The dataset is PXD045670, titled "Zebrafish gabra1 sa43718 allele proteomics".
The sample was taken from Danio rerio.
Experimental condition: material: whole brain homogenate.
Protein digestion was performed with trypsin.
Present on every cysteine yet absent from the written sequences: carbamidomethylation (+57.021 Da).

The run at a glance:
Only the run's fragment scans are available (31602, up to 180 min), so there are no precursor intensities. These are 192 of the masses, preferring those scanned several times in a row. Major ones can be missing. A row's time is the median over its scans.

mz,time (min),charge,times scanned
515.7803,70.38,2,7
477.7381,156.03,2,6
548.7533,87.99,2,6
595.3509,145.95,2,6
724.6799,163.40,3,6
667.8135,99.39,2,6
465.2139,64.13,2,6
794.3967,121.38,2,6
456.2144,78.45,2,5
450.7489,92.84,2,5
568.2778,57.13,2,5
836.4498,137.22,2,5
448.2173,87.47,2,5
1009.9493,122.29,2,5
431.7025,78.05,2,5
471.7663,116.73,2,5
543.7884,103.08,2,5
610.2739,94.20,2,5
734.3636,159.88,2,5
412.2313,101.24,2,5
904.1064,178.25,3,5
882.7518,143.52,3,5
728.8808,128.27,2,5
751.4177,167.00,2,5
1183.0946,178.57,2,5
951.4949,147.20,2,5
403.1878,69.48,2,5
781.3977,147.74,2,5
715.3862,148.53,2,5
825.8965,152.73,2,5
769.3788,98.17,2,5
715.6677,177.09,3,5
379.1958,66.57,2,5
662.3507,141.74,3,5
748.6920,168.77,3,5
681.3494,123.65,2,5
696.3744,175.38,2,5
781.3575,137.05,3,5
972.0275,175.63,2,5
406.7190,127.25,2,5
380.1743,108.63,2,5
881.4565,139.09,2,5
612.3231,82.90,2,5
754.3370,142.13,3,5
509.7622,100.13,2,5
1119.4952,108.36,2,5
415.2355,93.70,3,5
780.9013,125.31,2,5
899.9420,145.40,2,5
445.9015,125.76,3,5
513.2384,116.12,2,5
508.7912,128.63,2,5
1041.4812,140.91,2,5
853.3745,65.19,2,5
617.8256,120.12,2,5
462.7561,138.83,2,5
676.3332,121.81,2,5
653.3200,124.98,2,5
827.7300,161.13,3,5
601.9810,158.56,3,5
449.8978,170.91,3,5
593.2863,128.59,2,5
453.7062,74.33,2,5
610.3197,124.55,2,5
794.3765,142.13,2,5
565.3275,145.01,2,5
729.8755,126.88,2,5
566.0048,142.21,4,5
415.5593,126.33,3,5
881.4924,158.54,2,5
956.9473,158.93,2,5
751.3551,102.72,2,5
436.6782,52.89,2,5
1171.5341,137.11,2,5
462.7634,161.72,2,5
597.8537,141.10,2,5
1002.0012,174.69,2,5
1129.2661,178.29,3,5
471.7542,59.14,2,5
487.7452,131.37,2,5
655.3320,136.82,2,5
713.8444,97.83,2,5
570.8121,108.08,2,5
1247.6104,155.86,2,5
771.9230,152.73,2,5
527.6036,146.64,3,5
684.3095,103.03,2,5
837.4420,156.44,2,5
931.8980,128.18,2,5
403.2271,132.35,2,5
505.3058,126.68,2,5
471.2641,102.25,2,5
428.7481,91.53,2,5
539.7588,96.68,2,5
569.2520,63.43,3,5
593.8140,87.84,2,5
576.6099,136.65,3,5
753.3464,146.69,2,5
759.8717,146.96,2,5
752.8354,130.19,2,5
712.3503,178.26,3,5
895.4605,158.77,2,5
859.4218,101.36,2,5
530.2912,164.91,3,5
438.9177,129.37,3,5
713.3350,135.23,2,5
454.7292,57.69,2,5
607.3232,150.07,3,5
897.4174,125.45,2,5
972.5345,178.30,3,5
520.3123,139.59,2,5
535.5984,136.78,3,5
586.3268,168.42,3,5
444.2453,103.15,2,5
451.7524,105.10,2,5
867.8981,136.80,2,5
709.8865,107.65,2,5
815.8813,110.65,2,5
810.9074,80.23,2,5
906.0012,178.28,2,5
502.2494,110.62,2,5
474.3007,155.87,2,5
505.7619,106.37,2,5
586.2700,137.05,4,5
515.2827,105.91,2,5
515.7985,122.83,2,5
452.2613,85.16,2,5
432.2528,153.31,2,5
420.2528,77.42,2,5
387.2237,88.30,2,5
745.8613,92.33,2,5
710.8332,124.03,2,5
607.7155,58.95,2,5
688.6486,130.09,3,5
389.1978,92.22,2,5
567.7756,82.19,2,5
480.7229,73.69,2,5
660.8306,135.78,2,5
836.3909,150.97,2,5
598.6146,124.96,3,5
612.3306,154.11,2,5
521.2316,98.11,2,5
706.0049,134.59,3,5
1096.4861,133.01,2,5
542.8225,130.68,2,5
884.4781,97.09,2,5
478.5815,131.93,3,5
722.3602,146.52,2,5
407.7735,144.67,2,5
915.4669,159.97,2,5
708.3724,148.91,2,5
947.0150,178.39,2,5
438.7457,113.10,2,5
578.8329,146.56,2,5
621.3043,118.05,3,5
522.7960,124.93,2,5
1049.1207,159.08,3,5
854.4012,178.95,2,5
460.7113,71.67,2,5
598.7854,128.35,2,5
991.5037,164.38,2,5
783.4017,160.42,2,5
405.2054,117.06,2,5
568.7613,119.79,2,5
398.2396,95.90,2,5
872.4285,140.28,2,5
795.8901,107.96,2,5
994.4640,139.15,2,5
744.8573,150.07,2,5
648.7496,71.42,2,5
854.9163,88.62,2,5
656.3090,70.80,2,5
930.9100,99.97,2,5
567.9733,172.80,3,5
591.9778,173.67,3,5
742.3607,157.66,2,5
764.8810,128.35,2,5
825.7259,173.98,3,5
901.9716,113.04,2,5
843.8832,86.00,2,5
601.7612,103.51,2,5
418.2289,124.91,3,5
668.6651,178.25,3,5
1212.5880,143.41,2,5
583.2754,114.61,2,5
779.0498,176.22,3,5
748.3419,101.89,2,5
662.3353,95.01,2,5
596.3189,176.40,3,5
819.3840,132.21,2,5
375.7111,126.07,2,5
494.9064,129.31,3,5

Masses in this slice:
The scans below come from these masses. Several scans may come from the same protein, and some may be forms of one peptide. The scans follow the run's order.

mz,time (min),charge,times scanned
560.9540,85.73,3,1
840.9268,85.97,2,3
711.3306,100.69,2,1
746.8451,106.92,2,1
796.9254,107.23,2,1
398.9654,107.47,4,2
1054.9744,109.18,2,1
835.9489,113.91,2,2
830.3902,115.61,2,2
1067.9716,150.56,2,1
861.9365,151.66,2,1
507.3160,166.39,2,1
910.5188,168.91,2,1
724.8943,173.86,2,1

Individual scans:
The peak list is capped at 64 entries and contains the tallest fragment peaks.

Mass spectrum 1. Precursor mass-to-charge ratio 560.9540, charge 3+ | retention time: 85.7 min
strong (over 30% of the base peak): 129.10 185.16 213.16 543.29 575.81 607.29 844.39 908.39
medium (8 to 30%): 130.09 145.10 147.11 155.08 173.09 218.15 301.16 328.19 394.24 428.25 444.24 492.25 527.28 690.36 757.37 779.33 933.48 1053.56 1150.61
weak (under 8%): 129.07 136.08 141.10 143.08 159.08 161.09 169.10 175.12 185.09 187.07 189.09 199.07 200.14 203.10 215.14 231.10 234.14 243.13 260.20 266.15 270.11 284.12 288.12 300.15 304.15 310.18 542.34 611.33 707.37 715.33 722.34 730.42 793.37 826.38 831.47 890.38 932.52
Best candidate: ATESAAPPAKPSEPEAK
P(correct): 0.99
Assignments: 147.11 (y1) | 218.15 (y2) | 444.24 (y4) | 757.37 (y7) | 1053.56 (y10) | 527.28 (y10²⁺) | 1150.61 (y11) | 575.81 (y11²⁺) | 690.36 (y14²⁺) | 173.09 (b2) | 129.10 (y1-H2O) | 130.09 (y1-NH3) | 200.14 (y2-H2O) | 155.08 (b2-H2O) | 284.12 (b3-H2O) | 145.10 (a2) | 266.15 (internal-APP) | 270.11 (internal-ESA-H2O) | 288.12 (internal-ESA) | 394.24 (internal-PPAK)

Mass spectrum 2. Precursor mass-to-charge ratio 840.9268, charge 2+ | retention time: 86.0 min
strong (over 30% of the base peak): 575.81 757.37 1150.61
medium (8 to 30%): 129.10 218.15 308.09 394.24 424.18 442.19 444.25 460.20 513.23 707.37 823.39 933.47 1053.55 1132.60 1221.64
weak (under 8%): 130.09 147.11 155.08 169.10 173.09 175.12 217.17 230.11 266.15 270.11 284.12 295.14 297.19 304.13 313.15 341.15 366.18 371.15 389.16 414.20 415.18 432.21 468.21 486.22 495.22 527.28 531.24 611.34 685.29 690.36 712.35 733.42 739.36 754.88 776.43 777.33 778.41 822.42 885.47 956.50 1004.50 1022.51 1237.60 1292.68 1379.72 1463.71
Same neutral mass as scan 1, at another charge and at about the same time. The peaks in common include that scan's y2, y4, y7, y10, y10²⁺, y11, y11²⁺ and y14²⁺.
Best candidate: ATESAAPPAKPSEPEAK
P(correct): 0.99
Assignments: 147.11 (y1) | 218.15 (y2) | 444.25 (y4) | 757.37 (y7) | 885.47 (y8) | 956.50 (y9) | 1053.55 (y10) | 527.28 (y10²⁺) | 1150.61 (y11) | 575.81 (y11²⁺) | 1221.64 (y12) | 1292.68 (y13) | 1379.72 (y14) | 690.36 (y14²⁺) | 754.88 (y15²⁺) | 173.09 (b2) | 389.16 (b4) | 460.20 (b5) | 531.24 (b6) | 1237.60 (b13) | 1463.71 (b15) | 129.10 (y1-H2O) | 130.09 (y1-NH3) | 739.36 (y7-H2O) | 1132.60 (y11-H2O) | 155.08 (b2-H2O) | 284.12 (b3-H2O) | 371.15 (b4-H2O) | 442.19 (b5-H2O) | 513.23 (b6-H2O) | 1004.50 (b11-NH3) | 432.21 (a5) | 169.10 (internal-AP) | 230.11 (internal-SAA) | 266.15 (internal-APP) | 297.19 (internal-PAK) | 394.24 (internal-PPAK)

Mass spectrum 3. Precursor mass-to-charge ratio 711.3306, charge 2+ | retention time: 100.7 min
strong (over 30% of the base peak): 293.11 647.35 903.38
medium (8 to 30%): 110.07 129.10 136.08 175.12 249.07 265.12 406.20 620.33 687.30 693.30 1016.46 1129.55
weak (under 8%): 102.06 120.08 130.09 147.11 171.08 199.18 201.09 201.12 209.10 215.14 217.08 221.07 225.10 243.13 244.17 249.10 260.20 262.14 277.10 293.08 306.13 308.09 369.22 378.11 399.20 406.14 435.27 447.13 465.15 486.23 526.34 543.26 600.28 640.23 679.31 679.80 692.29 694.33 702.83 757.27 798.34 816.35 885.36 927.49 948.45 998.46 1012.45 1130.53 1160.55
Best candidate: YELISESGGSHDK
P(correct): 0.99
Assignments: 147.11 (y1) | 262.14 (y2) | 399.20 (y3) | 486.23 (y4) | 543.26 (y5) | 600.28 (y6) | 687.30 (y7) | 816.35 (y8) | 903.38 (y9) | 1016.46 (y10) | 1129.55 (y11) | 293.11 (b2) | 406.20 (b3) | 129.10 (y1-H2O) | 130.09 (y1-NH3) | 798.34 (y8-H2O) | 885.36 (y9-H2O) | 265.12 (a2) | 201.12 (internal-IS) | 215.14 (internal-EL-CO) | 217.08 (internal-SE) | 225.10 (internal-SH) | 243.13 (internal-EL) | 102.06 (Imm-E) | 110.07 (Imm-H) | 136.08 (Imm-Y)

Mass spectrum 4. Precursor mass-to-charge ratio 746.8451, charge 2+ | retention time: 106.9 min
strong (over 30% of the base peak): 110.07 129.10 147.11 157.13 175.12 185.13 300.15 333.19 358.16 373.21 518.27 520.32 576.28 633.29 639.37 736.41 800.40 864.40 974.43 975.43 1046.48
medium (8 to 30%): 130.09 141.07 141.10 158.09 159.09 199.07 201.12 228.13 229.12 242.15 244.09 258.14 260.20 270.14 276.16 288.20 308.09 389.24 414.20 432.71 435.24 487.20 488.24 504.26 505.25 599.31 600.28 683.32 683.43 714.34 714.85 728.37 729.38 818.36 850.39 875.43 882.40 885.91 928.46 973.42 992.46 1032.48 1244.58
Best candidate: AIDSNQPM[+15.9949]NALM[+15.9949]R
P(correct): 0.99
Assignments: 175.12 (y1) | 435.24 (y3) | 864.40 (y7) | 432.71 (y7²⁺) | 992.46 (y8) | 185.13 (b2) | 300.15 (b3) | 158.09 (y1-NH3) | 800.40 (y7-CH4SO) | 928.46 (y8-CH4SO) | 975.43 (y8-NH3) | 157.13 (a2) | 487.20 (internal-NQPM[+15.9949])

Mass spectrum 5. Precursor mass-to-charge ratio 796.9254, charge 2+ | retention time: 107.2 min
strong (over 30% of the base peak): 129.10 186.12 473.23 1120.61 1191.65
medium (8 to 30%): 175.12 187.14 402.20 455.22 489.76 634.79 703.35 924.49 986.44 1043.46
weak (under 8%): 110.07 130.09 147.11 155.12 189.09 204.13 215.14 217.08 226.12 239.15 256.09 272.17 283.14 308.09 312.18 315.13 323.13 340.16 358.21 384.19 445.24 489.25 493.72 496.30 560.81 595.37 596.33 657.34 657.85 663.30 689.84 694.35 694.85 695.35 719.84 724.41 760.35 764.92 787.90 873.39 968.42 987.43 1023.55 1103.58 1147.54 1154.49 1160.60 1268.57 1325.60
Best candidate: DTGKAPVEAEVAIHR
P(correct): 0.99
Assignments: 175.12 (y1) | 312.18 (y2) | 496.30 (y4) | 595.37 (y5) | 724.41 (y6) | 924.49 (y8) | 1023.55 (y9) | 1120.61 (y10) | 560.81 (y10²⁺) | 1191.65 (y11) | 596.33 (y11²⁺) | 217.08 (b2) | 402.20 (b4) | 473.23 (b5) | 1103.58 (y10-NH3) | 256.09 (b3-H2O) | 384.19 (b4-H2O) | 455.22 (b5-H2O) | 189.09 (a2) | 445.24 (a5) | 186.12 (internal-GK) | 358.21 (internal-TGKA) | 110.07 (Imm-H)

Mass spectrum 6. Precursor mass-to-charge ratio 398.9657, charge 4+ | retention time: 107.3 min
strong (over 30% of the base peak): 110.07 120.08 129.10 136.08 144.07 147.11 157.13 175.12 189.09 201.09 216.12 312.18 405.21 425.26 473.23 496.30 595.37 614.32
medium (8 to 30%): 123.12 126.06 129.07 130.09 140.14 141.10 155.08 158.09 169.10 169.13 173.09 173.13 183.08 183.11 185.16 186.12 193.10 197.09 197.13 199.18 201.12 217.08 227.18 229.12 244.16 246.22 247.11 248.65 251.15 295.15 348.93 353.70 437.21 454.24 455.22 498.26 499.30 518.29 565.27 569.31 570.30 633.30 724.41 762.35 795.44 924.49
Same neutral mass as scan 5, in a different charge state and at about the same time. Recurring here: scan 5's b2, b5, y1, y2, y4, y5, y6 and y8.
Best candidate: DTGKAPVEAEVAIHR
P(correct): 0.99
Assignments: 175.12 (y1) | 312.18 (y2) | 425.26 (y3) | 496.30 (y4) | 248.65 (y4²⁺) | 595.37 (y5) | 724.41 (y6) | 795.44 (y7) | 924.49 (y8) | 217.08 (b2) | 473.23 (b5) | 158.09 (y1-NH3) | 295.15 (y2-NH3) | 353.70 (y6-H2O²⁺) | 454.24 (y8-NH3²⁺) | 455.22 (b5-H2O) | 189.09 (a2) | 110.07 (Imm-H)

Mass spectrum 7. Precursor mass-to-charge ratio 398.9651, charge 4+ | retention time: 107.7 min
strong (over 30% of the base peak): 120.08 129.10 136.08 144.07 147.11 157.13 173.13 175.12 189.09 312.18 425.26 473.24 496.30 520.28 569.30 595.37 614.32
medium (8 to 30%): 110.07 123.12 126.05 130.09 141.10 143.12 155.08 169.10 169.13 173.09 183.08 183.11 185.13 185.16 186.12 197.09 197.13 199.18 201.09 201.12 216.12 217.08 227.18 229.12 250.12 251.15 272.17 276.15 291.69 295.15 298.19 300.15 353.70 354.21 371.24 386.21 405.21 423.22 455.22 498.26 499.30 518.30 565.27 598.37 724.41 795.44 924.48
Same precursor as scan 6 and at about the same time. Shared peaks include scan 6's y1, y2, y3, y4, y5, y6, y7 and y8.
Best candidate: DTGKAPVEAEVAIHR
P(correct): 0.99
Assignments: 175.12 (y1) | 312.18 (y2) | 425.26 (y3) | 496.30 (y4) | 595.37 (y5) | 298.19 (y5²⁺) | 724.41 (y6) | 795.44 (y7) | 924.48 (y8) | 217.08 (b2) | 473.24 (b5) | 295.15 (y2-NH3) | 353.70 (y6-H2O²⁺) | 455.22 (b5-H2O) | 189.09 (a2) | 300.15 (internal-VEA) | 354.21 (internal-GKAP) | 110.07 (Imm-H)

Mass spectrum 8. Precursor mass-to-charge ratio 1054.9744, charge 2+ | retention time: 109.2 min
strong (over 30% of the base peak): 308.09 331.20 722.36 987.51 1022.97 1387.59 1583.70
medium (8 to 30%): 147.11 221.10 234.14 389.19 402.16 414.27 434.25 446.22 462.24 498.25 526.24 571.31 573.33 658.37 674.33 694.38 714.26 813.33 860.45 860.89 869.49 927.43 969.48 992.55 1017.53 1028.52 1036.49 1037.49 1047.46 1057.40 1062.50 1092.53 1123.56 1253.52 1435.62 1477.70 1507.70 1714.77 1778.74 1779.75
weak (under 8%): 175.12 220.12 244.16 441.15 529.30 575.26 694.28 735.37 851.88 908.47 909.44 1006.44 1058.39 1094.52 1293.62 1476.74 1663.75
Best candidate: LM[+15.9949]QHPVPQDEEDVEDPSK
P(correct): 0.99
Assignments: 147.11 (y1) | 234.14 (y2) | 331.20 (y3) | 446.22 (y4) | 575.26 (y5) | 674.33 (y6) | 1047.46 (y9) | 1387.59 (y12) | 1583.70 (y14) | 860.89 (y15²⁺) | 389.19 (b3) | 526.24 (b4) | 722.36 (b6) | 1062.50 (b9) | 1435.62 (b12) | 1778.74 (b15) | 851.88 (y15-H2O²⁺) | 462.24 (b4-CH4SO) | 658.37 (b6-CH4SO) | 498.25 (a4) | 1022.97 (precursor-CH4SO²⁺) | 714.26 (internal-PQDEED) | 1779.75 (b15 isotope)

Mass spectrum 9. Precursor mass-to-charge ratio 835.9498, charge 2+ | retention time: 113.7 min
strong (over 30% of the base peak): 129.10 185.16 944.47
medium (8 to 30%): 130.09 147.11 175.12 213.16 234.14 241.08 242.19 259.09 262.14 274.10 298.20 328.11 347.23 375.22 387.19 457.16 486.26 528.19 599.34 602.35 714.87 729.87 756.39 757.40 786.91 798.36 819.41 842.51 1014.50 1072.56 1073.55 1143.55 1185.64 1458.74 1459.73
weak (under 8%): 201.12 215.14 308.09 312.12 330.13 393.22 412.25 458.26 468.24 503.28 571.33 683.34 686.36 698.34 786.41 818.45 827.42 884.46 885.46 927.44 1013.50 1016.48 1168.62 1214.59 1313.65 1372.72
Best candidate: VLSGELKPSQEQLDK
P(correct): 0.99
Assignments: 147.11 (y1) | 262.14 (y2) | 375.22 (y3) | 503.28 (y4) | 944.47 (y8) | 1072.56 (y9) | 1185.64 (y10) | 686.36 (y12²⁺) | 1458.74 (y13) | 729.87 (y13²⁺) | 786.41 (y14²⁺) | 213.16 (b2) | 486.26 (b5) | 599.34 (b6) | 1168.62 (b11) | 129.10 (y1-H2O) | 130.09 (y1-NH3) | 927.44 (y8-NH3) | 468.24 (b5-H2O) | 185.16 (a2) | 458.26 (a5) | 201.12 (internal-LS) | 242.19 (internal-LK) | 274.10 (internal-SGE) | 387.19 (internal-LSGE) | 683.34 (internal-PSQEQL)

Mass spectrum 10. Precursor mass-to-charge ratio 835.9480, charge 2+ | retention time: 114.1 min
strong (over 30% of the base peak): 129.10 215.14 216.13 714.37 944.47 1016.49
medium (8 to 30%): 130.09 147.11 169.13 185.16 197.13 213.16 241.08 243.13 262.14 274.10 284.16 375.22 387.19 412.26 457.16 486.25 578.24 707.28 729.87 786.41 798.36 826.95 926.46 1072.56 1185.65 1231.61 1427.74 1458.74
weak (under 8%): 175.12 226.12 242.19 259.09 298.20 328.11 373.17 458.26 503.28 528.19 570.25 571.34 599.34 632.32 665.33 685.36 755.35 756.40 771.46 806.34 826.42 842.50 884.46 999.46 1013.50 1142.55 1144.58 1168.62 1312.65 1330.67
Same precursor as scan 9 and at about the same time. Shared peaks include scan 9's y3, y4, y8, y9, y10, y13, y13²⁺ and y14²⁺.
Best candidate: VLSGELKPSQEQLDK
P(correct): 0.99
Assignments: 147.11 (y1) | 262.14 (y2) | 375.22 (y3) | 503.28 (y4) | 632.32 (y5) | 944.47 (y8) | 1072.56 (y9) | 1185.65 (y10) | 1458.74 (y13) | 729.87 (y13²⁺) | 786.41 (y14²⁺) | 213.16 (b2) | 486.25 (b5) | 599.34 (b6) | 1168.62 (b11) | 129.10 (y1-H2O) | 130.09 (y1-NH3) | 926.46 (y8-H2O) | 185.16 (a2) | 458.26 (a5) | 826.95 (precursor-H2O²⁺) | 274.10 (internal-SGE) | 387.19 (internal-LSGE) | 570.25 (internal-PSQEQ)
Probably mixed in: EIPVSKPLVESNDDK, 2+, precursor 835.44. Ions: 243.13 (b2) | 578.24 (y5) | 707.28 (y6) | 1016.49 (y9) | 1144.58 (y10) | 1231.61 (y11) | 1427.74 (y13)

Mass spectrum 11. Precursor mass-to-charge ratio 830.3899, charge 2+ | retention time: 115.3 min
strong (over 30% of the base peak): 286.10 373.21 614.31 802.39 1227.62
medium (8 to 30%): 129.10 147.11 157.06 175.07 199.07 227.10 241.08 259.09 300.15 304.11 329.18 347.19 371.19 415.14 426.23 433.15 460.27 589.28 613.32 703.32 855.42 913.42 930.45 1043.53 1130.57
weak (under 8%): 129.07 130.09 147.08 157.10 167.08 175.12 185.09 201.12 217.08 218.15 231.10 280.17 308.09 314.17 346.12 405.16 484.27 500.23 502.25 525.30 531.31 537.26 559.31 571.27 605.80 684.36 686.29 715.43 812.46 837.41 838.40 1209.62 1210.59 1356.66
Best candidate: SSEEPSLQVNSEPEK
P(correct): 0.99
Assignments: 147.11 (y1) | 373.21 (y3) | 502.25 (y4) | 589.28 (y5) | 703.32 (y6) | 802.39 (y7) | 930.45 (y8) | 1043.53 (y9) | 1130.57 (y10) | 1227.62 (y11) | 614.31 (y11²⁺) | 1356.66 (y12) | 175.07 (b2) | 304.11 (b3) | 433.15 (b4) | 129.10 (y1-H2O) | 130.09 (y1-NH3) | 571.27 (y5-H2O) | 913.42 (y8-NH3) | 1209.62 (y11-H2O) | 1210.59 (y11-NH3) | 605.80 (y11-NH3²⁺) | 157.06 (b2-H2O) | 286.10 (b3-H2O) | 415.14 (b4-H2O) | 147.08 (a2) | 405.16 (a4) | 157.10 (internal-PS-CO) | 167.08 (internal-PS-H2O) | 185.09 (internal-PS) | 199.07 (internal-SE-H2O) | 201.12 (internal-SL) | 217.08 (internal-SE) | 227.10 (internal-EP) | 231.10 (internal-EE-CO) | 241.08 (internal-EE-H2O) | 259.09 (internal-EE) | 329.18 (internal-SLQ) | 346.12 (internal-SEE) | 426.23 (internal-PSLQ) | 525.30 (internal-PSLQV)

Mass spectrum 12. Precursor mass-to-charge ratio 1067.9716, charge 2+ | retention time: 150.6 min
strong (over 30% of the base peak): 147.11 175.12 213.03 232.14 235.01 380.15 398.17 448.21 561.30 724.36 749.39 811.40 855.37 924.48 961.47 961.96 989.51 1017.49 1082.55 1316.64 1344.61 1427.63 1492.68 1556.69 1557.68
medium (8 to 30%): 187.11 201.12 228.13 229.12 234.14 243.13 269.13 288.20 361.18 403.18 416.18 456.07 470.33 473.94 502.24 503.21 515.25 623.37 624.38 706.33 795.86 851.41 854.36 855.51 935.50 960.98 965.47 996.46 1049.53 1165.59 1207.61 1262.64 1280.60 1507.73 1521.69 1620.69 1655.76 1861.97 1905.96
Best candidate: EGTQVEM[+15.9949]DM[+15.9949]GTLSYLSEGR
P(correct): 0.99
Assignments: 175.12 (y1) | 232.14 (y2) | 361.18 (y3) | 448.21 (y4) | 561.30 (y5) | 724.36 (y6) | 811.40 (y7) | 924.48 (y8) | 1082.55 (y10) | 1344.61 (y12) | 1620.69 (y14) | 416.18 (b4) | 515.25 (b5) | 1165.59 (y11-CH4SO) | 1556.69 (y14-CH4SO) | 1655.76 (y15-CH4SO) | 398.17 (b4-H2O)

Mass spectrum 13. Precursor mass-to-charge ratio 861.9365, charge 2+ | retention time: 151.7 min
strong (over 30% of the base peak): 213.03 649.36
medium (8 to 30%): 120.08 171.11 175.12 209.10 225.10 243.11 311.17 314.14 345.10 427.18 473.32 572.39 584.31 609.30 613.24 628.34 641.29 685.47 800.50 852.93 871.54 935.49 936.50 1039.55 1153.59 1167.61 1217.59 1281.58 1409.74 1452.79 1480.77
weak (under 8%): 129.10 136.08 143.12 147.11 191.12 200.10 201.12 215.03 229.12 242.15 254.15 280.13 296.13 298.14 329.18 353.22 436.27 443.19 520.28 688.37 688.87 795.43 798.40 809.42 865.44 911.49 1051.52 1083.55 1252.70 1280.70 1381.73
Best candidate: AQALREELQQLEAHS
P(correct): 0.90
Assignments: 243.11 (y2) | 314.14 (y3) | 443.19 (y4) | 200.10 (b2) | 798.40 (b7) | 911.49 (b8) | 1039.55 (b9) | 520.28 (b9²⁺) | 1167.61 (b10) | 584.31 (b10²⁺) | 1280.70 (b11) | 1409.74 (b12) | 1480.77 (b13) | 809.42 (b14²⁺) | 225.10 (y2-H2O) | 296.13 (y3-H2O) | 1252.70 (a11) | 1381.73 (a12) | 1452.79 (a13) | 852.93 (precursor-H2O²⁺)

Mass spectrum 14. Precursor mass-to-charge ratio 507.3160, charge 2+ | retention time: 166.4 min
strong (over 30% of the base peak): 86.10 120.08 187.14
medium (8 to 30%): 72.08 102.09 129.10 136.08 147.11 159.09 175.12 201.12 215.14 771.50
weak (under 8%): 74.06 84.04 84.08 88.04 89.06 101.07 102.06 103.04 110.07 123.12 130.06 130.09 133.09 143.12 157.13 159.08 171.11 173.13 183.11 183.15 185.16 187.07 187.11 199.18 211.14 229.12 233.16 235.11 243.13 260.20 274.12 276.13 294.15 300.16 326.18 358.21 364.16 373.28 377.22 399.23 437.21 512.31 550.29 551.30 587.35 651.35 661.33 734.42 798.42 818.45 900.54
Best candidate: IEGLEVLLK
P(correct): 0.99
Assignments: 147.11 (y1) | 260.20 (y2) | 373.28 (y3) | 771.50 (y7) | 900.54 (y8) | 243.13 (b2) | 300.16 (b3) | 129.10 (y1-H2O) | 130.09 (y1-NH3) | 215.14 (a2) | 399.23 (internal-GLEV) | 72.08 (Imm-V) | 84.04 (Imm-E-H2O) | 84.08 (Imm-K-NH3) | 86.10 (Imm-L/I) | 102.06 (Imm-E)

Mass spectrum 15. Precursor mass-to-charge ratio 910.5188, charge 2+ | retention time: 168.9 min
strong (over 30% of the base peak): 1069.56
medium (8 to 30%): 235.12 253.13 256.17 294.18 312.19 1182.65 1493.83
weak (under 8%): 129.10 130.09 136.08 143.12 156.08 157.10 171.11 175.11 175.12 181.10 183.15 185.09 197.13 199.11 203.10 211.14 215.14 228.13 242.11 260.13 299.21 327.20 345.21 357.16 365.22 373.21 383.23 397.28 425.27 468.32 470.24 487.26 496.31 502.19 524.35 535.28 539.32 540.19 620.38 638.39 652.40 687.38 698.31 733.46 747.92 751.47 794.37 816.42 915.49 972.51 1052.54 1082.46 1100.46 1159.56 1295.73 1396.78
Best candidate: VGVAPTLLPGVESLPAGSR
P(correct): 0.99
Assignments: 175.12 (y1) | 487.26 (y5) | 687.38 (y7) | 816.42 (y8) | 915.49 (y9) | 972.51 (y10) | 1069.56 (y11) | 535.28 (y11²⁺) | 1182.65 (y12) | 1295.73 (y13) | 1396.78 (y14) | 1493.83 (y15) | 157.10 (b2) | 256.17 (b3) | 327.20 (b4) | 638.39 (b7) | 751.47 (b8) | 470.24 (y5-NH3) | 1052.54 (y11-NH3) | 620.38 (b7-H2O) | 733.46 (b8-H2O) | 129.10 (a2) | 299.21 (a4) | 143.12 (internal-VA-CO) | 171.11 (internal-VA) | 181.10 (internal-PT-H2O) | 183.15 (internal-LP-CO) | 197.13 (internal-TL-H2O) | 199.11 (internal-PT) | 211.14 (internal-LP) | 215.14 (internal-TL) | 228.13 (internal-GVA) | 294.18 (internal-PTL-H2O) | 312.19 (internal-PTL) | 383.23 (internal-APTL) | 425.27 (internal-PTLL)

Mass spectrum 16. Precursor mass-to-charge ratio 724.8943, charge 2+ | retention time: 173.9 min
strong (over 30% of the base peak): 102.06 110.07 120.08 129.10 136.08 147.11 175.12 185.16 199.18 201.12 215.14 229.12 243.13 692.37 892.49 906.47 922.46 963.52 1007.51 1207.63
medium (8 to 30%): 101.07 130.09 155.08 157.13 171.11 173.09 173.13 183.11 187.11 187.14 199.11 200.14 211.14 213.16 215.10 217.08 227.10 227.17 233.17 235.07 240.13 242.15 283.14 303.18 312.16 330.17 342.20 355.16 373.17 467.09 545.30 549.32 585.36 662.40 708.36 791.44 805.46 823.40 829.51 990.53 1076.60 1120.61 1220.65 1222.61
Best candidate: LDGSLASLFLEQR
P(correct): 0.99
Assignments: 175.12 (y1) | 303.18 (y2) | 545.30 (y4) | 692.37 (y5) | 805.46 (y6) | 892.49 (y7) | 963.52 (y8) | 1076.60 (y9) | 1220.65 (y11) | 229.12 (b2) | 373.17 (b4) | 355.16 (b4-H2O) | 201.12 (a2) | 101.07 (Imm-Q) | 102.06 (Imm-E) | 120.08 (Imm-F)
Probably mixed in: LESLTDEINFLR, 2+, precursor 725.38. Ions: 243.13 (b2) | 330.17 (b3) | 549.32 (y4) | 662.40 (y5) | 791.44 (y6) | 906.47 (y7) | 1007.51 (y8) | 1120.61 (y9) | 1207.63 (y10)

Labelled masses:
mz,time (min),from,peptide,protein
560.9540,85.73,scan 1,ATESAAPPAKPSEPEAK,cnp
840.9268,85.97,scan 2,ATESAAPPAKPSEPEAK,cnp
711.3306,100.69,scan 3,YELISESGGSHDK,strbp
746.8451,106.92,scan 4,AIDSNQPM[+15.9949]NALM[+15.9949]R,strbp
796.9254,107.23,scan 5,DTGKAPVEAEVAIHR,rps20
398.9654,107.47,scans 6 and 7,DTGKAPVEAEVAIHR,rps20
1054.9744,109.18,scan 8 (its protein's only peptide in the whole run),LM[+15.9949]QHPVPQDEEDVEDPSK,znf576.2 (rests on one peptide)
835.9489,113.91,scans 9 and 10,VLSGELKPSQEQLDK,pym1
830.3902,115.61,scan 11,SSEEPSLQVNSEPEK,cnp
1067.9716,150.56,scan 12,EGTQVEM[+15.9949]DM[+15.9949]GTLSYLSEGR,cnp
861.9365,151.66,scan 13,AQALREELQQLEAHS,pym1
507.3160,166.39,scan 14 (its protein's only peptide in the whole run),IEGLEVLLK,ppp1r7 (rests on one peptide)
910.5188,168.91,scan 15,VGVAPTLLPGVESLPAGSR,cnp
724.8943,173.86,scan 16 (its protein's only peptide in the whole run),LDGSLASLFLEQR,mybbp1a (rests on one peptide)

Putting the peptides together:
- Scans 1, 2, 11, 12 and 15: 4 peptides of 2',3'-cyclic-nucleotide 3'-phosphodiesterase (cnp, A0AC58J1L0). These scans cover residues 68-84, 100-114, 314-332 and 364-382 of its 424 residues.
- Scans 3 and 4: 2 peptides of Spermatid perinuclear RNA-binding protein (strbp, A0A8M2B247). These scans cover residues 397-409 and 540-552 of its 696 residues.
- Scans 9, 10 and 13: 2 peptides of Partner of Y14 and mago (pym1, Q6PH11). These scans cover residues 162-176 and 180-194 of its 194 residues.